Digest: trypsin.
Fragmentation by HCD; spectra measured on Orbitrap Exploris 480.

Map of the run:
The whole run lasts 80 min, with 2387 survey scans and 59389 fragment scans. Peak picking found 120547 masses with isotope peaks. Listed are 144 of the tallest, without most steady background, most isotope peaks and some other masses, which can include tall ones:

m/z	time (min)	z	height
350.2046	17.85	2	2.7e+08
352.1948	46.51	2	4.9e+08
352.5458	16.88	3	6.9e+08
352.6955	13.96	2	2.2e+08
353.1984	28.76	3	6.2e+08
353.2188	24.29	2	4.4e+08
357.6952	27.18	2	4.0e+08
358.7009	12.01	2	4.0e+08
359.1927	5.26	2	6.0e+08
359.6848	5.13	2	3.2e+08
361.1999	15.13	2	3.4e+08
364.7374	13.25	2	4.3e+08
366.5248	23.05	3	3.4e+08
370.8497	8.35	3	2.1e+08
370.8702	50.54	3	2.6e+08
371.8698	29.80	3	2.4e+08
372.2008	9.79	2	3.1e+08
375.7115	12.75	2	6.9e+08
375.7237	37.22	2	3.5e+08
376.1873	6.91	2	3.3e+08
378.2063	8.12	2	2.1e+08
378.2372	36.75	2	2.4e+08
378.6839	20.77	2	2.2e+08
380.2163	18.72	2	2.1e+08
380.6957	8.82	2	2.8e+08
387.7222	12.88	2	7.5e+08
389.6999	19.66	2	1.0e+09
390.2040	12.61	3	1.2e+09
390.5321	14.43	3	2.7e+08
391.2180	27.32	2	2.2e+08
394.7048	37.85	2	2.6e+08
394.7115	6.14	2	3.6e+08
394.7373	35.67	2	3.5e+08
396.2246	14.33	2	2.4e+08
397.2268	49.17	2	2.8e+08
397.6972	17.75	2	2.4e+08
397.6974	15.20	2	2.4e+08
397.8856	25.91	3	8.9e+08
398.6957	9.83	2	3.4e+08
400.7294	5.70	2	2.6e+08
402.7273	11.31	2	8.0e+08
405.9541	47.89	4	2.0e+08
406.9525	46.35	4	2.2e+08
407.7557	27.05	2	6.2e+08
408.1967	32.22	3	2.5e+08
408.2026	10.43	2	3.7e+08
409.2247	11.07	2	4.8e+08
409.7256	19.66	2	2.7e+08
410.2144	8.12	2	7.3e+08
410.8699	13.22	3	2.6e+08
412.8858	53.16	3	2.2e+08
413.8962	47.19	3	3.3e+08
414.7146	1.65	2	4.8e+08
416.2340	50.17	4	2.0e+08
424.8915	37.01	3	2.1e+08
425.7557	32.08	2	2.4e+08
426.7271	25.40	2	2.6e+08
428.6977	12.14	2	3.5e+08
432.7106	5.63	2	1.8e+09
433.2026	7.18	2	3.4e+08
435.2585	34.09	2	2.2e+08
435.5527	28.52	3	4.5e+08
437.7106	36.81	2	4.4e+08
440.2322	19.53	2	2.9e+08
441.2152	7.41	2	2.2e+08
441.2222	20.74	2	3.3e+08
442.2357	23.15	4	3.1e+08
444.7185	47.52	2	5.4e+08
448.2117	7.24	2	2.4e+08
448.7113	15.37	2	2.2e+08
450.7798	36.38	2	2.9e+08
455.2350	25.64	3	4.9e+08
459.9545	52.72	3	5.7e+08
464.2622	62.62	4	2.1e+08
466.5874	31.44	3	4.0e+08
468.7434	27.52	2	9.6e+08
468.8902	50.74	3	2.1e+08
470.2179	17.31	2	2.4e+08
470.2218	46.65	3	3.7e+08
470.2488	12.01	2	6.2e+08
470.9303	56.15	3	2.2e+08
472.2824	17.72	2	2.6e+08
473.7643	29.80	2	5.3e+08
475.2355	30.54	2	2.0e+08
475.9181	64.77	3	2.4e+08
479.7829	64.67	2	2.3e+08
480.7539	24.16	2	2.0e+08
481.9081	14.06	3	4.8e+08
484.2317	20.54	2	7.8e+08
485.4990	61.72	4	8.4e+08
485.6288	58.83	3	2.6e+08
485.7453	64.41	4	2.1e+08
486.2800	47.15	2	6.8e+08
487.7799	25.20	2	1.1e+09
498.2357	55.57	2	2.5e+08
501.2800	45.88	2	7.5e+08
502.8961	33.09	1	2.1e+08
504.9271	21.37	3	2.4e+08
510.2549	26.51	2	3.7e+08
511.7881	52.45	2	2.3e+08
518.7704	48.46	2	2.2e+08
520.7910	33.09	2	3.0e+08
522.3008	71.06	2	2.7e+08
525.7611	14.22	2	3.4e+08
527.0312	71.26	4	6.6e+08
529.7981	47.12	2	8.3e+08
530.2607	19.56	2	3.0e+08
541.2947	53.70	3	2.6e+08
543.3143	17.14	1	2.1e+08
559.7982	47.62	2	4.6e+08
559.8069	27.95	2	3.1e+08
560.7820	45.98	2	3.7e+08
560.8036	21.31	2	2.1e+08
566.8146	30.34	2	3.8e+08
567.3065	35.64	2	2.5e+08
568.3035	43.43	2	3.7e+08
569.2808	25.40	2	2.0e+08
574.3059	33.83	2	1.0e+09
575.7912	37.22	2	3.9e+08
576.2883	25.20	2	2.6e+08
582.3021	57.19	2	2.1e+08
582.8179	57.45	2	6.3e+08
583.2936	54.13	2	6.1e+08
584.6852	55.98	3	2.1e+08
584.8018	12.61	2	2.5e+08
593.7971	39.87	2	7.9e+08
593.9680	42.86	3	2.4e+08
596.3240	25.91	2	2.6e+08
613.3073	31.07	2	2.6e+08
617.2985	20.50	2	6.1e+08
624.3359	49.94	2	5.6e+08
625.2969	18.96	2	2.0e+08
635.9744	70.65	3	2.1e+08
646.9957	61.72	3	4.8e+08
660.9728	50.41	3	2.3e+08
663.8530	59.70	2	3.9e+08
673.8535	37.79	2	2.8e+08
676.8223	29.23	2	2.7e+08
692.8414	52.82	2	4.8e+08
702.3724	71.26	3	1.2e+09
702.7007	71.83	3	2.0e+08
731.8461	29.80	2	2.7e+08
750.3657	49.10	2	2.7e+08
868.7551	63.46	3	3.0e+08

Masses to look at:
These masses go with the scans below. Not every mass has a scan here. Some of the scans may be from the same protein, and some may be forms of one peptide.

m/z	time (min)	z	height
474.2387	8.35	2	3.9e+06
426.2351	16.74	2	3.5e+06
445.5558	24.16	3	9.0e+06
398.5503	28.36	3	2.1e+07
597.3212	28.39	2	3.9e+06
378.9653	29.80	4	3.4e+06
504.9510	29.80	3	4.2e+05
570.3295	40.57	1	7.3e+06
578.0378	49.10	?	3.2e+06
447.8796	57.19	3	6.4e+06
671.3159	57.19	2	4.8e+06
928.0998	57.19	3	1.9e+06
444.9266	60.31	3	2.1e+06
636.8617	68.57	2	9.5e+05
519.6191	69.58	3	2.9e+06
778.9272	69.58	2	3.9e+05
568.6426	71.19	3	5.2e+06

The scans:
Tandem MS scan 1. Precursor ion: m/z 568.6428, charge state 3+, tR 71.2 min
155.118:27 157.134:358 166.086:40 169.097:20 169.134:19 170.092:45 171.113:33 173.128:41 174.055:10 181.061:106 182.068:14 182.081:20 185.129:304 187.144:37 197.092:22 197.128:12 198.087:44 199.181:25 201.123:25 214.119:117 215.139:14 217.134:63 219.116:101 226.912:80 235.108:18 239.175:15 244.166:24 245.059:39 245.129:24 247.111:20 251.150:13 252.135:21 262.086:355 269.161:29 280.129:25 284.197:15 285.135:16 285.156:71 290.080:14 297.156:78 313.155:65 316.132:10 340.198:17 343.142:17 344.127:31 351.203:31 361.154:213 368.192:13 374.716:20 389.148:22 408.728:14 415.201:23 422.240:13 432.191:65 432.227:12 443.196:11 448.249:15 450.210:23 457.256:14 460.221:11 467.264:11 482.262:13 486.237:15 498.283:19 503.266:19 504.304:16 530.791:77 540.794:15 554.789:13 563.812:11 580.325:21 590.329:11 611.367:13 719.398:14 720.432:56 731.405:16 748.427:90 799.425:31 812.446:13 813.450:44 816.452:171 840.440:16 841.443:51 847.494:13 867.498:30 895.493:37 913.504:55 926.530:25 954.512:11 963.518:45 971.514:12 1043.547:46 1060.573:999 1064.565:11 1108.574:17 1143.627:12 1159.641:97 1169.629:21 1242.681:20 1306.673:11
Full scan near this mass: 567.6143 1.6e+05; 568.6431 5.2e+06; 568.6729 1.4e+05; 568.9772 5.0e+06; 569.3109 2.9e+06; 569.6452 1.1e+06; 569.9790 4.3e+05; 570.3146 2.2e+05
Ion assignments:
| m/z | ion |
|---|---|
| 166.086 | y1 |
| 313.155 | y2 |
| 450.210 | y3 |
| 719.398 | y5 |
| 816.452 | y6 |
| 408.728 | y6++ |
| 963.518 | y7 |
| 482.262 | y7++ |
| 1060.573 | y8 |
| 530.791 | y8++ |
| 1159.641 | y9 |
| 580.325 | y9++ |
| 1306.673 | y10 |
| 185.129 | b2 |
| 284.197 | b3 |
| 799.425 | y6-NH3 |
| 1043.547 | y8-NH3 |
| 1242.681 | y10-CH4SO |
| 157.134 | a2 |
| 169.134 | int VP-CO |
| 171.113 | int AV |
| 197.128 | int VP |
| 214.119 | int VN |
| 217.134 | int PF-CO |
| 219.116 | int M(ox)V-CO |
| 245.129 | int PF |
| 247.111 | int M(ox)V |
| 251.150 | int LH |
| 262.086 | int NM(ox) |
| 285.135 | int HF |
| 285.156 | int AVN |
| 361.154 | int VNM(ox) |
| 432.191 | int AVNM(ox) |
| 460.221 | int VNM(ox)V |
| 498.283 | int PFPR |
| 504.304 | int PRLH |
| 611.367 | int PFPRL |
| 748.427 | int PFPRLH |
Rank 1: LAVNM(ox)VPFPRLHFF
Confidence in the match: 99%
Source protein: Tubulin beta chain (A4D0I1, Doryteuthis pealeii)

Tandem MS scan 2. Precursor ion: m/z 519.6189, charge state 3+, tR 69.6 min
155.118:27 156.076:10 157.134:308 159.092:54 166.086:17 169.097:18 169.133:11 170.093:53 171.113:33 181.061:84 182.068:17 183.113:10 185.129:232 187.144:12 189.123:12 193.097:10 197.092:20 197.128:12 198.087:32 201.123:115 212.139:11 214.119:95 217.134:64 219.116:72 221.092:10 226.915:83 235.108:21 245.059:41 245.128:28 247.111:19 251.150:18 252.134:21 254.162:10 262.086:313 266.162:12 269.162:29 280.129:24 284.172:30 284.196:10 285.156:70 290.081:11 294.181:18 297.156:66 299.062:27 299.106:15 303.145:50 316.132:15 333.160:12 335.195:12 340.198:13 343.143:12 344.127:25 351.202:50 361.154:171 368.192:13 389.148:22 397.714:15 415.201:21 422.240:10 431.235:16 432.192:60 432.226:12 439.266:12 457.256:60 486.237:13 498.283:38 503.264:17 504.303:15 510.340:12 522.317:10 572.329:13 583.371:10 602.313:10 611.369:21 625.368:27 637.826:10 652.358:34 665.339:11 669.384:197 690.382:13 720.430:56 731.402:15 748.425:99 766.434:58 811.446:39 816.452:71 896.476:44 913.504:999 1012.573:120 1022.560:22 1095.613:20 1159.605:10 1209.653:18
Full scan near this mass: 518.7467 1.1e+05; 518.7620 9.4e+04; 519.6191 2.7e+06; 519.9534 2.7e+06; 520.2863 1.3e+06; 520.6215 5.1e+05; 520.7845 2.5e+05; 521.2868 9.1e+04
Compared with scan 1, the neutral mass is about 147.07 Da lighter. Recurring here: scan 1's b2, b3 and y1. Shifted by that mass, divided by the ion's charge: scan 1's y3 to 303.145 (y2 here), y5 to 572.329 (y4 here), y6 to 669.384 (y5 here), y6++ to 335.195 (y5++ here), y7 to 816.452 (y6 here).
Ion assignments:
| m/z | ion |
|---|---|
| 166.086 | y1 |
| 303.145 | y2 |
| 572.329 | y4 |
| 669.384 | y5 |
| 335.195 | y5++ |
| 816.452 | y6 |
| 913.504 | y7 |
| 457.256 | y7++ |
| 1012.573 | y8 |
| 1159.605 | y9 |
| 185.129 | b2 |
| 284.196 | b3 |
| 652.358 | y5-NH3 |
| 896.476 | y7-NH3 |
| 1095.613 | y9-CH4SO |
| 1209.653 | y10-CH4SO |
| 157.134 | a2 |
| 498.283 | parent-CH4SO+++ |
| 169.133 | int VP-CO |
| 171.113 | int AV |
| 197.128 | int VP |
| 214.119 | int VN |
| 217.134 | int PF-CO |
| 219.116 | int M(ox)V-CO |
| 245.128 | int PF |
| 247.111 | int M(ox)V |
| 251.150 | int LH |
| 254.162 | int PR |
| 262.086 | int NM(ox) |
| 285.156 | int AVN |
| 361.154 | int VNM(ox) |
| 432.192 | int AVNM(ox) |
| 504.303 | int PRLH |
| 611.369 | int PFPRL |
| 748.425 | int PFPRLH |
Rank 1: LAVNM(ox)VPFPRLHF
Confidence in the match: 99%
Source protein: Tubulin beta chain (A4D0I1, Doryteuthis pealeii)

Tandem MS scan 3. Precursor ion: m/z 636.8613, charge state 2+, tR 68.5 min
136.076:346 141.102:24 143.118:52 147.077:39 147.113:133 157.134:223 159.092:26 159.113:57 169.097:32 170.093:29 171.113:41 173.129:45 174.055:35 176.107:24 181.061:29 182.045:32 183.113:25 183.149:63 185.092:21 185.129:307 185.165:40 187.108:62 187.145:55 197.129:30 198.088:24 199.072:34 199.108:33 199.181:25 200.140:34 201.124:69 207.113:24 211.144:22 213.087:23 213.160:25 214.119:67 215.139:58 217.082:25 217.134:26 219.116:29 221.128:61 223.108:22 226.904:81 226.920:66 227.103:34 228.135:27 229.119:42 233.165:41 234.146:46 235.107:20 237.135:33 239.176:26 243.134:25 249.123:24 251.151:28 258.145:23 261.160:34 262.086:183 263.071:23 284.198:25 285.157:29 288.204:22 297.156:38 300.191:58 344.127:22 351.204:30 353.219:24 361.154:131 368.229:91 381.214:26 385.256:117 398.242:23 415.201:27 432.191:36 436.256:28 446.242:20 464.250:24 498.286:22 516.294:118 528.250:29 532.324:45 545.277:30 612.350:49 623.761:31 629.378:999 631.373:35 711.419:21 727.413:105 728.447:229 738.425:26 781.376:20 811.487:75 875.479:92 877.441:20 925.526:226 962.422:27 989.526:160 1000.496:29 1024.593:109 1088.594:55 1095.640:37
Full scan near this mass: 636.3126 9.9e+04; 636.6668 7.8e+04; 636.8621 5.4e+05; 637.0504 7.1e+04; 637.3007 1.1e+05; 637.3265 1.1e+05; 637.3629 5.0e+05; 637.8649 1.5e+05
Against scan 2, this peptide measures about 284.13 Da lighter. Recurring here: scan 2's b2 and b3. Shifted by that mass: that scan's y4 to 288.204 (y2 here), y5 to 385.256 (y3 here), y6 to 532.324 (y4 here), y7 to 629.378 (y5 here), y8 to 728.447 (y6 here).
Ion assignments:
| m/z | ion |
|---|---|
| 288.204 | y2 |
| 385.256 | y3 |
| 532.324 | y4 |
| 629.378 | y5 |
| 728.447 | y6 |
| 875.479 | y7 |
| 989.526 | y8 |
| 1088.594 | y9 |
| 185.129 | b2 |
| 284.198 | b3 |
| 398.242 | b4 |
| 545.277 | b5 |
| 368.229 | y3-NH3 |
| 612.350 | y5-NH3 |
| 711.419 | y6-NH3 |
| 811.487 | y7-CH4SO |
| 925.526 | y8-CH4SO |
| 1024.593 | y9-CH4SO |
| 1095.640 | y10-CH4SO |
| 381.214 | b4-NH3 |
| 528.250 | b5-NH3 |
| 157.134 | a2 |
| 285.157 | int AVN |
| 361.154 | int VNM(ox) |
| 432.191 | int AVNM(ox) |
| 498.286 | int PFPR |
Rank 1: LAVNM(ox)VPFPRL
Confidence in the match: 99%
Source protein: Tubulin beta chain (A4D0I1, Doryteuthis pealeii)

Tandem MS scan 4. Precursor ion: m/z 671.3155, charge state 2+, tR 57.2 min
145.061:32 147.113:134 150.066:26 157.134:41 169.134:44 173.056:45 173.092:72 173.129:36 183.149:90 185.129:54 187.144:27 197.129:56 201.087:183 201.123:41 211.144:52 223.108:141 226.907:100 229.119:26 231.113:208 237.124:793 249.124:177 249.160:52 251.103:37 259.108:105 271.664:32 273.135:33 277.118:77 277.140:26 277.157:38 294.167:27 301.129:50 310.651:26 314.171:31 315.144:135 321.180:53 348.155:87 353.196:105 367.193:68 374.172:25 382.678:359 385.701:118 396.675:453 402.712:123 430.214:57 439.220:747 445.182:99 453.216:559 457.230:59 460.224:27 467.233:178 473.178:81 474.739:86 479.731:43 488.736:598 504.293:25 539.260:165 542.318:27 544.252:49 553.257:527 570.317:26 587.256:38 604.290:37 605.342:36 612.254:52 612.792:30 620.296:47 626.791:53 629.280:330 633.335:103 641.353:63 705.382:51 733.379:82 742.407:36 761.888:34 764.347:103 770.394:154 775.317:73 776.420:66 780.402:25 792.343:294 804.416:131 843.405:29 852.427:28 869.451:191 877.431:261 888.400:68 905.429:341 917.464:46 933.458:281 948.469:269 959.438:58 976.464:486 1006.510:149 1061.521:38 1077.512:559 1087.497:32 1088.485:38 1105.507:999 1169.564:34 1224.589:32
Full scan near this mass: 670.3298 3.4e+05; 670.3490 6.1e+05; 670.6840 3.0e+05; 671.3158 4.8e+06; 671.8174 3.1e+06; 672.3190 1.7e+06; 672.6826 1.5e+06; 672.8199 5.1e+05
Ion assignments:
| m/z | ion |
|---|---|
| 237.124 | y2 |
| 869.451 | y7 |
| 1006.510 | y8 |
| 1169.564 | y9 |
| 173.056 | b2 |
| 473.178 | b4 |
| 629.280 | b5 |
| 315.144 | b5++ |
| 792.343 | b6 |
| 396.675 | b6++ |
| 905.429 | b7 |
| 453.216 | b7++ |
| 976.464 | b8 |
| 488.736 | b8++ |
| 1105.507 | b9 |
| 553.257 | b9++ |
| 626.791 | b10++ |
| 348.155 | y3-H2O |
| 852.427 | y7-NH3 |
| 612.254 | b5-NH3 |
| 775.317 | b6-NH3 |
| 888.400 | b7-NH3 |
| 959.438 | b8-NH3 |
| 479.731 | b8-H2O++ |
| 1087.497 | b9-H2O |
| 1088.485 | b9-NH3 |
| 544.252 | b9-H2O++ |
| 145.061 | a2 |
| 445.182 | a4 |
| 764.347 | a6 |
| 877.431 | a7 |
| 948.469 | a8 |
| 1077.512 | a9 |
| 157.134 | int LA-CO |
| 173.092 | int AE-CO |
| 185.129 | int LA |
| 201.087 | int AE |
| 249.124 | int EF-CO |
| 249.160 | int YL-CO |
| 259.108 | int EF-H2O |
| 273.135 | int YH-CO |
| 277.118 | int EF |
| 277.157 | int YL |
| 294.167 | int HR |
| 301.129 | int YH |
| 314.171 | int LAE |
| 457.230 | int YHR |
| 504.293 | int RYLA |
| 570.317 | int HRYL |
| 620.296 | int YHRY |
Rank 1: GDYHRYLAEFA
Confidence in the match: 99%

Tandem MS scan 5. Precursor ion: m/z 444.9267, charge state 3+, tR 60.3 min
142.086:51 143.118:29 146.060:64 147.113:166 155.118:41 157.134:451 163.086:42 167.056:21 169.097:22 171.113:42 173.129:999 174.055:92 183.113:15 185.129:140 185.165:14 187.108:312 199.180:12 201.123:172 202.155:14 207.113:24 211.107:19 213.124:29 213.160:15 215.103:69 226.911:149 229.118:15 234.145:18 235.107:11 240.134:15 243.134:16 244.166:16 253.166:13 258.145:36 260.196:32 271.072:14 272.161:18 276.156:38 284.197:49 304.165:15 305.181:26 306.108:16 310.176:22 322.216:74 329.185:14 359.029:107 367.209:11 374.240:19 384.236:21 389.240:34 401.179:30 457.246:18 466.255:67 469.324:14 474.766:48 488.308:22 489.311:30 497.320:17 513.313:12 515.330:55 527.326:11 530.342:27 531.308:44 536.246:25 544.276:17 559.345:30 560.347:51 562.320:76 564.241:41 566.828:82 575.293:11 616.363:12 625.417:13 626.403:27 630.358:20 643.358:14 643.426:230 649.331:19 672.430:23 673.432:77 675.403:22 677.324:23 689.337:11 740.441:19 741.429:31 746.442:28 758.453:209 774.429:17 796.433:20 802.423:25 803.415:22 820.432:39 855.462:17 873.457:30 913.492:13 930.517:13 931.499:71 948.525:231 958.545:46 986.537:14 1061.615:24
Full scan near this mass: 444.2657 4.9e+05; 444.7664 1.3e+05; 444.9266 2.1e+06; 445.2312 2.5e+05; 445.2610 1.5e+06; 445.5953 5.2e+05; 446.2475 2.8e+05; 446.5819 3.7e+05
Ion assignments:
| m/z | ion |
|---|---|
| 147.113 | y1 |
| 260.196 | y2 |
| 374.240 | y3 |
| 530.342 | y4 |
| 643.426 | y5 |
| 322.216 | y5++ |
| 758.453 | y6 |
| 948.525 | y7 |
| 474.766 | y7++ |
| 1061.615 | y8 |
| 531.308 | y8++ |
| 566.828 | y9++ |
| 616.363 | y10++ |
| 201.123 | b2 |
| 272.161 | b3 |
| 513.313 | y4-NH3 |
| 626.403 | y5-NH3 |
| 740.441 | y6-H2O |
| 741.429 | y6-NH3 |
| 930.517 | y7-H2O |
| 931.499 | y7-NH3 |
| 466.255 | y7-NH3++ |
| 183.113 | b2-H2O |
| 173.129 | a2 |
| 244.166 | a3 |
| 143.118 | int VA-CO |
| 157.134 | int AL-CO |
| 171.113 | int VA |
| 185.129 | int AL |
| 229.118 | int DL |
| 284.197 | int VAL |
| 304.165 | int LW(kyn) |
| 306.108 | int W(kyn)D |
| 384.236 | int LRN |
| 497.320 | int LRNL |
| 575.293 | int W(kyn)DLR |
Rank 1: TVALW(kyn)DLRNLK
Confidence in the match: 90%

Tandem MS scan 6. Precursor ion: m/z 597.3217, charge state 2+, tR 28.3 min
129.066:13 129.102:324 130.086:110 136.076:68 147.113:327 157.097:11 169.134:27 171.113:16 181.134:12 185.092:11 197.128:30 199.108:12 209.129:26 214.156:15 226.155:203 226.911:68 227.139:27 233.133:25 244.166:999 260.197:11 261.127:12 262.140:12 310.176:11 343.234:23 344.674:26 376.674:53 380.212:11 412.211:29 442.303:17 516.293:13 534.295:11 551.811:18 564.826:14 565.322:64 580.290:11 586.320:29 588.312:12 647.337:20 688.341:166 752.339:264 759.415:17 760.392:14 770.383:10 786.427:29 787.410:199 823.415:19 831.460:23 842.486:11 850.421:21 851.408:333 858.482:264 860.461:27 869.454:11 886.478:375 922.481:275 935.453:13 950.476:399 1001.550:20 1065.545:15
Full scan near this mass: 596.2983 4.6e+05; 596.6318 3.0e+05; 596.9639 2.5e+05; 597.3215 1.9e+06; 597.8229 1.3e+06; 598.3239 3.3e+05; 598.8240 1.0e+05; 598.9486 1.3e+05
Ion assignments:
| m/z | ion |
|---|---|
| 147.113 | y1 |
| 244.166 | y2 |
| 343.234 | y3 |
| 442.303 | y4 |
| 261.127 | b2 |
| 580.290 | b4 |
| 752.339 | b6 |
| 376.674 | b6++ |
| 851.408 | b7 |
| 950.476 | b8 |
| 129.102 | y1-H2O |
| 130.086 | y1-NH3 |
| 226.155 | y2-H2O |
| 227.139 | y2-NH3 |
| 197.128 | b2-CH4SO |
| 516.293 | b4-CH4SO |
| 688.341 | b6-CH4SO |
| 787.410 | b7-CH4SO |
| 886.478 | b8-CH4SO |
| 233.133 | a2 |
| 823.415 | a7 |
| 922.481 | a8 |
| 565.322 | parent-CH4SO++ |
| 588.312 | parent-H2O++ |
| 136.076 | Y immonium |
Rank 1: M(ox)LYRGDVVPK
Confidence in the match: 99%

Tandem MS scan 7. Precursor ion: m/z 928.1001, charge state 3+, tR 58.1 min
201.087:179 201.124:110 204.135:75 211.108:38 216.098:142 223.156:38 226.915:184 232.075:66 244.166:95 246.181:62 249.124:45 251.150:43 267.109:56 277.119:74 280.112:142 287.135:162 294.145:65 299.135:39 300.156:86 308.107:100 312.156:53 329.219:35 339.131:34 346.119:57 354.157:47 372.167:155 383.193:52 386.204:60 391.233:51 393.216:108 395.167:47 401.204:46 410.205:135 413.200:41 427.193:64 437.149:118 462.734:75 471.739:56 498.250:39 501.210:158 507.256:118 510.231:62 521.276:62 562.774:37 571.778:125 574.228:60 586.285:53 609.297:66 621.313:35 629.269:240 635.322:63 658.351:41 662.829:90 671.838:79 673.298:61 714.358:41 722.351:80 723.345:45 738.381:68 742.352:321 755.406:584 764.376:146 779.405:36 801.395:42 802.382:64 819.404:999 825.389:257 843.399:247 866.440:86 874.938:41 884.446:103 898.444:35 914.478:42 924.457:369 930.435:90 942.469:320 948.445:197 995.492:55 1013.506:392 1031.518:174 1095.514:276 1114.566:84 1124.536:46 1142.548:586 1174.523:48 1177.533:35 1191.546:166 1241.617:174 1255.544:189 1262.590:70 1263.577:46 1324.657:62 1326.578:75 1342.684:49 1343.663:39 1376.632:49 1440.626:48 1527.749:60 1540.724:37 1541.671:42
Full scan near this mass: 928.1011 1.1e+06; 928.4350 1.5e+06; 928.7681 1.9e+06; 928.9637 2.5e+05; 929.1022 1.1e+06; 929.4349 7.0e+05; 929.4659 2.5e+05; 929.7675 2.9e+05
Ion assignments:
| m/z | ion |
|---|---|
| 246.181 | y2 |
| 393.216 | y3 |
| 521.276 | y4 |
| 635.322 | y5 |
| 1326.578 | y11 |
| 1440.626 | y12 |
| 1541.671 | y13 |
| 372.167 | b3 |
| 501.210 | b4 |
| 629.269 | b5 |
| 742.352 | b6 |
| 1241.617 | b11 |
| 621.313 | b11++ |
| 671.838 | b12++ |
| 329.219 | y3-CH4SO |
| 1262.590 | y11-CH4SO |
| 1376.632 | y12-CH4SO |
| 354.157 | b3-H2O |
| 1324.657 | b12-H2O |
| 662.829 | b12-H2O++ |
| 714.358 | a6 |
Rank 1: AYHEQLSVAEITNSC(cam)FEPANQM(ox)VK
Confidence in the match: 90%

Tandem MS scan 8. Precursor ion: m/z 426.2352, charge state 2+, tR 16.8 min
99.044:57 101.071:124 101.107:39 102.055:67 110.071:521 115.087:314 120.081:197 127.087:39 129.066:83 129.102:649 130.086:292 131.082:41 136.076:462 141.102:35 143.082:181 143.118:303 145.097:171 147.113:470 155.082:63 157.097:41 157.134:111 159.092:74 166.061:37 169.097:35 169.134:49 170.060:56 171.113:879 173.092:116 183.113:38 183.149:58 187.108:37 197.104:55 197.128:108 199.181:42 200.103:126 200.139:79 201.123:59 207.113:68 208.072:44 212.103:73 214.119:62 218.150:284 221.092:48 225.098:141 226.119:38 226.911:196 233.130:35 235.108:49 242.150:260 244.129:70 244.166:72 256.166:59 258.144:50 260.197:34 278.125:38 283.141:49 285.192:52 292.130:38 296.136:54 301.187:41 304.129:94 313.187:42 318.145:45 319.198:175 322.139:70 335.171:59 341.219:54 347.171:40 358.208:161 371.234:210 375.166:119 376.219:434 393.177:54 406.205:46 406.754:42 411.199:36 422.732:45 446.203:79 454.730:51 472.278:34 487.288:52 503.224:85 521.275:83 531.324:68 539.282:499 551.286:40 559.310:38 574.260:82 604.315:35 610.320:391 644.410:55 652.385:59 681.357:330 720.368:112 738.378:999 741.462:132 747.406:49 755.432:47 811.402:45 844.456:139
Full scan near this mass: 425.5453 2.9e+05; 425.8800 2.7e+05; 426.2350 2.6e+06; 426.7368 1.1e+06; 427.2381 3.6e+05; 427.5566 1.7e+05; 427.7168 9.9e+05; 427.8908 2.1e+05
Ion assignments:
| m/z | ion |
|---|---|
| 147.113 | y1 |
| 218.150 | y2 |
| 319.198 | y3 |
| 376.219 | y4 |
| 539.282 | y5 |
| 610.320 | y6 |
| 681.357 | y7 |
| 738.378 | y8 |
| 171.113 | b2 |
| 242.150 | b3 |
| 313.187 | b4 |
| 129.102 | y1-H2O |
| 130.086 | y1-NH3 |
| 200.139 | y2-H2O |
| 201.123 | y2-NH3 |
| 301.187 | y3-H2O |
| 358.208 | y4-H2O |
| 521.275 | y5-H2O |
| 720.368 | y8-H2O |
| 143.118 | a2 |
| 285.192 | a4 |
| 101.071 | int GA-CO |
| 115.087 | int AA-CO |
| 129.066 | int GA |
| 143.082 | int AA |
| 145.097 | int TA-CO |
| 155.082 | int TA-H2O |
| 173.092 | int TA |
| 200.103 | int GAA |
| 207.113 | int AY-CO |
| 221.092 | int YG |
| 235.108 | int AY |
| 292.130 | int AYG |
| 304.129 | int YGT-H2O |
| 322.139 | int YGT |
| 393.177 | int AYGT |
| 101.107 | K immonium |
| 136.076 | Y immonium |
Rank 1: LGAAYGTAK
Confidence in the match: 99%

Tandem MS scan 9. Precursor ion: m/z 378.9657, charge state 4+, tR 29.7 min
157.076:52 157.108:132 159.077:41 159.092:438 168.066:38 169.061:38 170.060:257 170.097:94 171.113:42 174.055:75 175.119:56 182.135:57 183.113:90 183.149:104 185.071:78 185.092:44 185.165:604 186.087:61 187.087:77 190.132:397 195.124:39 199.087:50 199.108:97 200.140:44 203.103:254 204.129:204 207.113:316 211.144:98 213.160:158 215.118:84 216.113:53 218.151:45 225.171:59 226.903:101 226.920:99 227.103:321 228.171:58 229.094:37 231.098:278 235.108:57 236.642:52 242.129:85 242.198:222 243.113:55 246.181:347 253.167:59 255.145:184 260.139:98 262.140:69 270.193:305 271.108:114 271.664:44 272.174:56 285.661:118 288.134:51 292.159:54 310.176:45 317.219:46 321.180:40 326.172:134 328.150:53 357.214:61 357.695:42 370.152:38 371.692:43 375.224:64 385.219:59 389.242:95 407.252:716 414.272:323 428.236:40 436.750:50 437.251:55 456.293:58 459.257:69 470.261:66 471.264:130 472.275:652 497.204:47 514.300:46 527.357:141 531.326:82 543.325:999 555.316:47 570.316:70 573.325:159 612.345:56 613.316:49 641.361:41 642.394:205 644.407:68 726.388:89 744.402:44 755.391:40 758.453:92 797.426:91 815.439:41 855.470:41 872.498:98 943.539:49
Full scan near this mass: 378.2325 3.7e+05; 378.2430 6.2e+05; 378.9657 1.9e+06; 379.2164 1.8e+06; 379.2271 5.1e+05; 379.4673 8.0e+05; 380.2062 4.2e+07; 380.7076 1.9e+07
Ion assignments:
| m/z | ion |
|---|---|
| 262.140 | y2 |
| 375.224 | y3 |
| 531.326 | y4 |
| 644.407 | y5 |
| 758.453 | y6 |
| 872.498 | y7 |
| 436.750 | y7++ |
| 943.539 | y8 |
| 472.275 | y8++ |
| 270.193 | b2 |
| 407.252 | b3 |
| 204.129 | b3++ |
| 570.316 | b4 |
| 285.661 | b4++ |
| 321.180 | b5++ |
| 755.391 | b6 |
| 357.214 | y3-H2O |
| 514.300 | y4-NH3 |
| 855.470 | y7-NH3 |
| 428.236 | y7-NH3++ |
| 253.167 | b2-NH3 |
| 389.242 | b3-H2O |
| 195.124 | b3-H2O++ |
| 242.198 | a2 |
| 385.219 | int RID |
| 437.251 | y7++ M+1 |
Rank 1: RLHYANNIRIDK
Confidence in the match: 99%

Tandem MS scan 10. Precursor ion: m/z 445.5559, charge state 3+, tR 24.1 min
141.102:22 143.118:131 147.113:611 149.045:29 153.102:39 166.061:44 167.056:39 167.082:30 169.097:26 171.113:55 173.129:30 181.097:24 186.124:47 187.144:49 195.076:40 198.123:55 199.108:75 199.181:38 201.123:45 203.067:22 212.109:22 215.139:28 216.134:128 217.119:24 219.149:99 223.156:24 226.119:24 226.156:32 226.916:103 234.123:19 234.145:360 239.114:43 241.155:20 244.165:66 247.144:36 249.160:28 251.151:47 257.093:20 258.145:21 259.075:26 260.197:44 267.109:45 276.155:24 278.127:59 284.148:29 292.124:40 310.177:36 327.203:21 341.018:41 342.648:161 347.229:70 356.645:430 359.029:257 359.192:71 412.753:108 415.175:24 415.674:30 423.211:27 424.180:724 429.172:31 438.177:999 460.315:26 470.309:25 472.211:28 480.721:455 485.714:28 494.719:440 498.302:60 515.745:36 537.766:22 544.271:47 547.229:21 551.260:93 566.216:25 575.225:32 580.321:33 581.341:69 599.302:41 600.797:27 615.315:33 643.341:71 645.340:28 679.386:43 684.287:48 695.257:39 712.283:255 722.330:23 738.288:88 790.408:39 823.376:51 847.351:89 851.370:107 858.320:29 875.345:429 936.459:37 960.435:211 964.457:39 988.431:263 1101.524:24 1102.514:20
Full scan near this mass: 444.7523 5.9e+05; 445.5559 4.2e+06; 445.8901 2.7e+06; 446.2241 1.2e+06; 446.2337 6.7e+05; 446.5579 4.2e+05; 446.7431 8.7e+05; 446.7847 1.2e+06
Ion assignments: nothing assigned
Rank 1: not identified

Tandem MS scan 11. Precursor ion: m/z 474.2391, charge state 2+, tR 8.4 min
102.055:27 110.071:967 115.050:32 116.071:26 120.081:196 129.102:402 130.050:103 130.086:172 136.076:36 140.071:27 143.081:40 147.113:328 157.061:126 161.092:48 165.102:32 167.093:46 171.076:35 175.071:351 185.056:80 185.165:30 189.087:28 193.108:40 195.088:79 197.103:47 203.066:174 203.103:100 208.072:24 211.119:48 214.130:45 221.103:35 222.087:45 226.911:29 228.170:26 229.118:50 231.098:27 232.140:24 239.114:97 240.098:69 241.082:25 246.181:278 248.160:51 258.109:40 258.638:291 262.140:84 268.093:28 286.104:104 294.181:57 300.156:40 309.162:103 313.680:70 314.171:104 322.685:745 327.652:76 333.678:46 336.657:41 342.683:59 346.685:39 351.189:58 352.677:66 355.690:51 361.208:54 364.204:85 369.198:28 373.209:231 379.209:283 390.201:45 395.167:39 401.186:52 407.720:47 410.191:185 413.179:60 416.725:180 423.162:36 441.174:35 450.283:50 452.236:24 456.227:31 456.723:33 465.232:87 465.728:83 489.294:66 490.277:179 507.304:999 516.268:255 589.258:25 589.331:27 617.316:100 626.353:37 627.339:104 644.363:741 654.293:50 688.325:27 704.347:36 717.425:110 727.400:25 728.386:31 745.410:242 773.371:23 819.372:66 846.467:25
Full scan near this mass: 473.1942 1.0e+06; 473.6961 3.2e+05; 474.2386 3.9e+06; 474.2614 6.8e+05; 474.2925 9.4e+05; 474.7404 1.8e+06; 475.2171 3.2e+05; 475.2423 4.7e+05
Ion assignments:
| m/z | ion |
|---|---|
| 147.113 | y1 |
| 294.181 | y2 |
| 450.283 | y3 |
| 507.304 | y4 |
| 644.363 | y5 |
| 322.685 | y5++ |
| 745.410 | y6 |
| 373.209 | y6++ |
| 416.725 | y7++ |
| 203.066 | b2 |
| 441.174 | b4 |
| 654.293 | b6 |
| 327.652 | b6++ |
| 401.186 | b7++ |
| 129.102 | y1-H2O |
| 130.086 | y1-NH3 |
| 489.294 | y4-H2O |
| 490.277 | y4-NH3 |
| 627.339 | y5-NH3 |
| 314.171 | y5-NH3++ |
| 727.400 | y6-H2O |
| 728.386 | y6-NH3 |
| 364.204 | y6-H2O++ |
| 407.720 | y7-H2O++ |
| 185.056 | b2-H2O |
| 286.104 | b3-H2O |
| 423.162 | b4-H2O |
| 175.071 | a2 |
| 413.179 | a4 |
| 465.232 | parent-H2O++ |
| 465.728 | parent-NH3++ |
| 161.092 | int ST-CO |
| 167.093 | int HG-CO |
| 171.076 | int ST-H2O |
| 189.087 | int ST |
| 195.088 | int HG |
| 211.119 | int TH-CO |
| 214.130 | int GR |
| 221.103 | int TH-H2O |
| 239.114 | int TH |
| 351.189 | int HGR |
| 452.236 | int THGR |
| 110.071 | H immonium |
| 120.081 | F immonium |
Rank 1: DSTHGRFK
Confidence in the match: 99%

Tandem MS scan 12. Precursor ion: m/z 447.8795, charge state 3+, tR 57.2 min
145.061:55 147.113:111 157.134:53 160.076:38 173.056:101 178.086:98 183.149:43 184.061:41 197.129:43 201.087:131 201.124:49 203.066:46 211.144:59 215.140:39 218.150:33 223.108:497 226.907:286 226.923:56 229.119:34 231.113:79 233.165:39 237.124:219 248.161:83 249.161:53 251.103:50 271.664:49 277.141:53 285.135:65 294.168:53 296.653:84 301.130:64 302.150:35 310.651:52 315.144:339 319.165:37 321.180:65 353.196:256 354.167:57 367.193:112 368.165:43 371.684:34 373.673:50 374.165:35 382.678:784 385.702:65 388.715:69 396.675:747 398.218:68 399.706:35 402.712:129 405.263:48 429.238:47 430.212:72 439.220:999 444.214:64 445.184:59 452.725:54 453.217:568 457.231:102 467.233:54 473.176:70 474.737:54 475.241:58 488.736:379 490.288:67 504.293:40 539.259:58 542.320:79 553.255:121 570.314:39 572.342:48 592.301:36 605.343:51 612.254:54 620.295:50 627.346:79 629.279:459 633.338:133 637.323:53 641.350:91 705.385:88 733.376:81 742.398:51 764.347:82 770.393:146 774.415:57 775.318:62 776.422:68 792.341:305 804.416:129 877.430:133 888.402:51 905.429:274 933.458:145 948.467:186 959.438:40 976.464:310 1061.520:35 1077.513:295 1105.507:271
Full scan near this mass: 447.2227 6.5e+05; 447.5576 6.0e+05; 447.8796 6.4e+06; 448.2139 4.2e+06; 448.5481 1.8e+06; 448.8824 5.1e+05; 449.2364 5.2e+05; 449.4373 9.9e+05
The same neutral mass as scan 4, at another charge and at about the same time. Shared peaks include scan 4's b6++, b7, b7++, b8, b8++, b9, b9++ and y2.
Ion assignments:
| m/z | ion |
|---|---|
| 237.124 | y2 |
| 173.056 | b2 |
| 473.176 | b4 |
| 629.279 | b5 |
| 315.144 | b5++ |
| 792.341 | b6 |
| 396.675 | b6++ |
| 905.429 | b7 |
| 453.217 | b7++ |
| 976.464 | b8 |
| 488.736 | b8++ |
| 1105.507 | b9 |
| 553.255 | b9++ |
| 612.254 | b5-NH3 |
| 775.318 | b6-NH3 |
| 888.402 | b7-NH3 |
| 444.214 | b7-H2O++ |
| 959.438 | b8-NH3 |
| 145.061 | a2 |
| 445.184 | a4 |
| 764.347 | a6 |
| 877.430 | a7 |
| 948.467 | a8 |
| 1077.513 | a9 |
| 457.231 | int YHR |
| 504.293 | int RYLA |
| 570.314 | int HRYL |
| 620.295 | int YHRY |
Rank 1: GDYHRYLAEFA
Confidence in the match: 99%

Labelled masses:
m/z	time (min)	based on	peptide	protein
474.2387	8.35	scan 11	DSTHGRFK	-
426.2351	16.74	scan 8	LGAAYGTAK	-
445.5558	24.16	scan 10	unknown	-
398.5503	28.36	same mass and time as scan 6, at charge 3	M(ox)LYRGDVVPK	-
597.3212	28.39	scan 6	M(ox)LYRGDVVPK	-
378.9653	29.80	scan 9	RLHYANNIRIDK	-
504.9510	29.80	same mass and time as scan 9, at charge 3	RLHYANNIRIDK	-
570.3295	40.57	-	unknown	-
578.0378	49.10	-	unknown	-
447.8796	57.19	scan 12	GDYHRYLAEFA	-
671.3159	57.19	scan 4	GDYHRYLAEFA	-
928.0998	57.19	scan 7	AYHEQLSVAEITNSC(cam)FEPANQM(ox)VK	-
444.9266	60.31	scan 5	TVALW(kyn)DLRNLK	-
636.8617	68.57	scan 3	LAVNM(ox)VPFPRL	Tubulin beta chain (A4D0I1)
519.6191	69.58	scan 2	LAVNM(ox)VPFPRLHF	Tubulin beta chain (A4D0I1)
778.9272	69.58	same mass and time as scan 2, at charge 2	LAVNM(ox)VPFPRLHF	Tubulin beta chain (A4D0I1)
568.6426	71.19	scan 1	LAVNM(ox)VPFPRLHFF	Tubulin beta chain (A4D0I1)

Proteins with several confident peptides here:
- Scans 1, 2 and 3: 3 peptides of Tubulin beta chain (A4D0I1, Doryteuthis pealeii). These scans cover residues 253-266 of its 444 residues.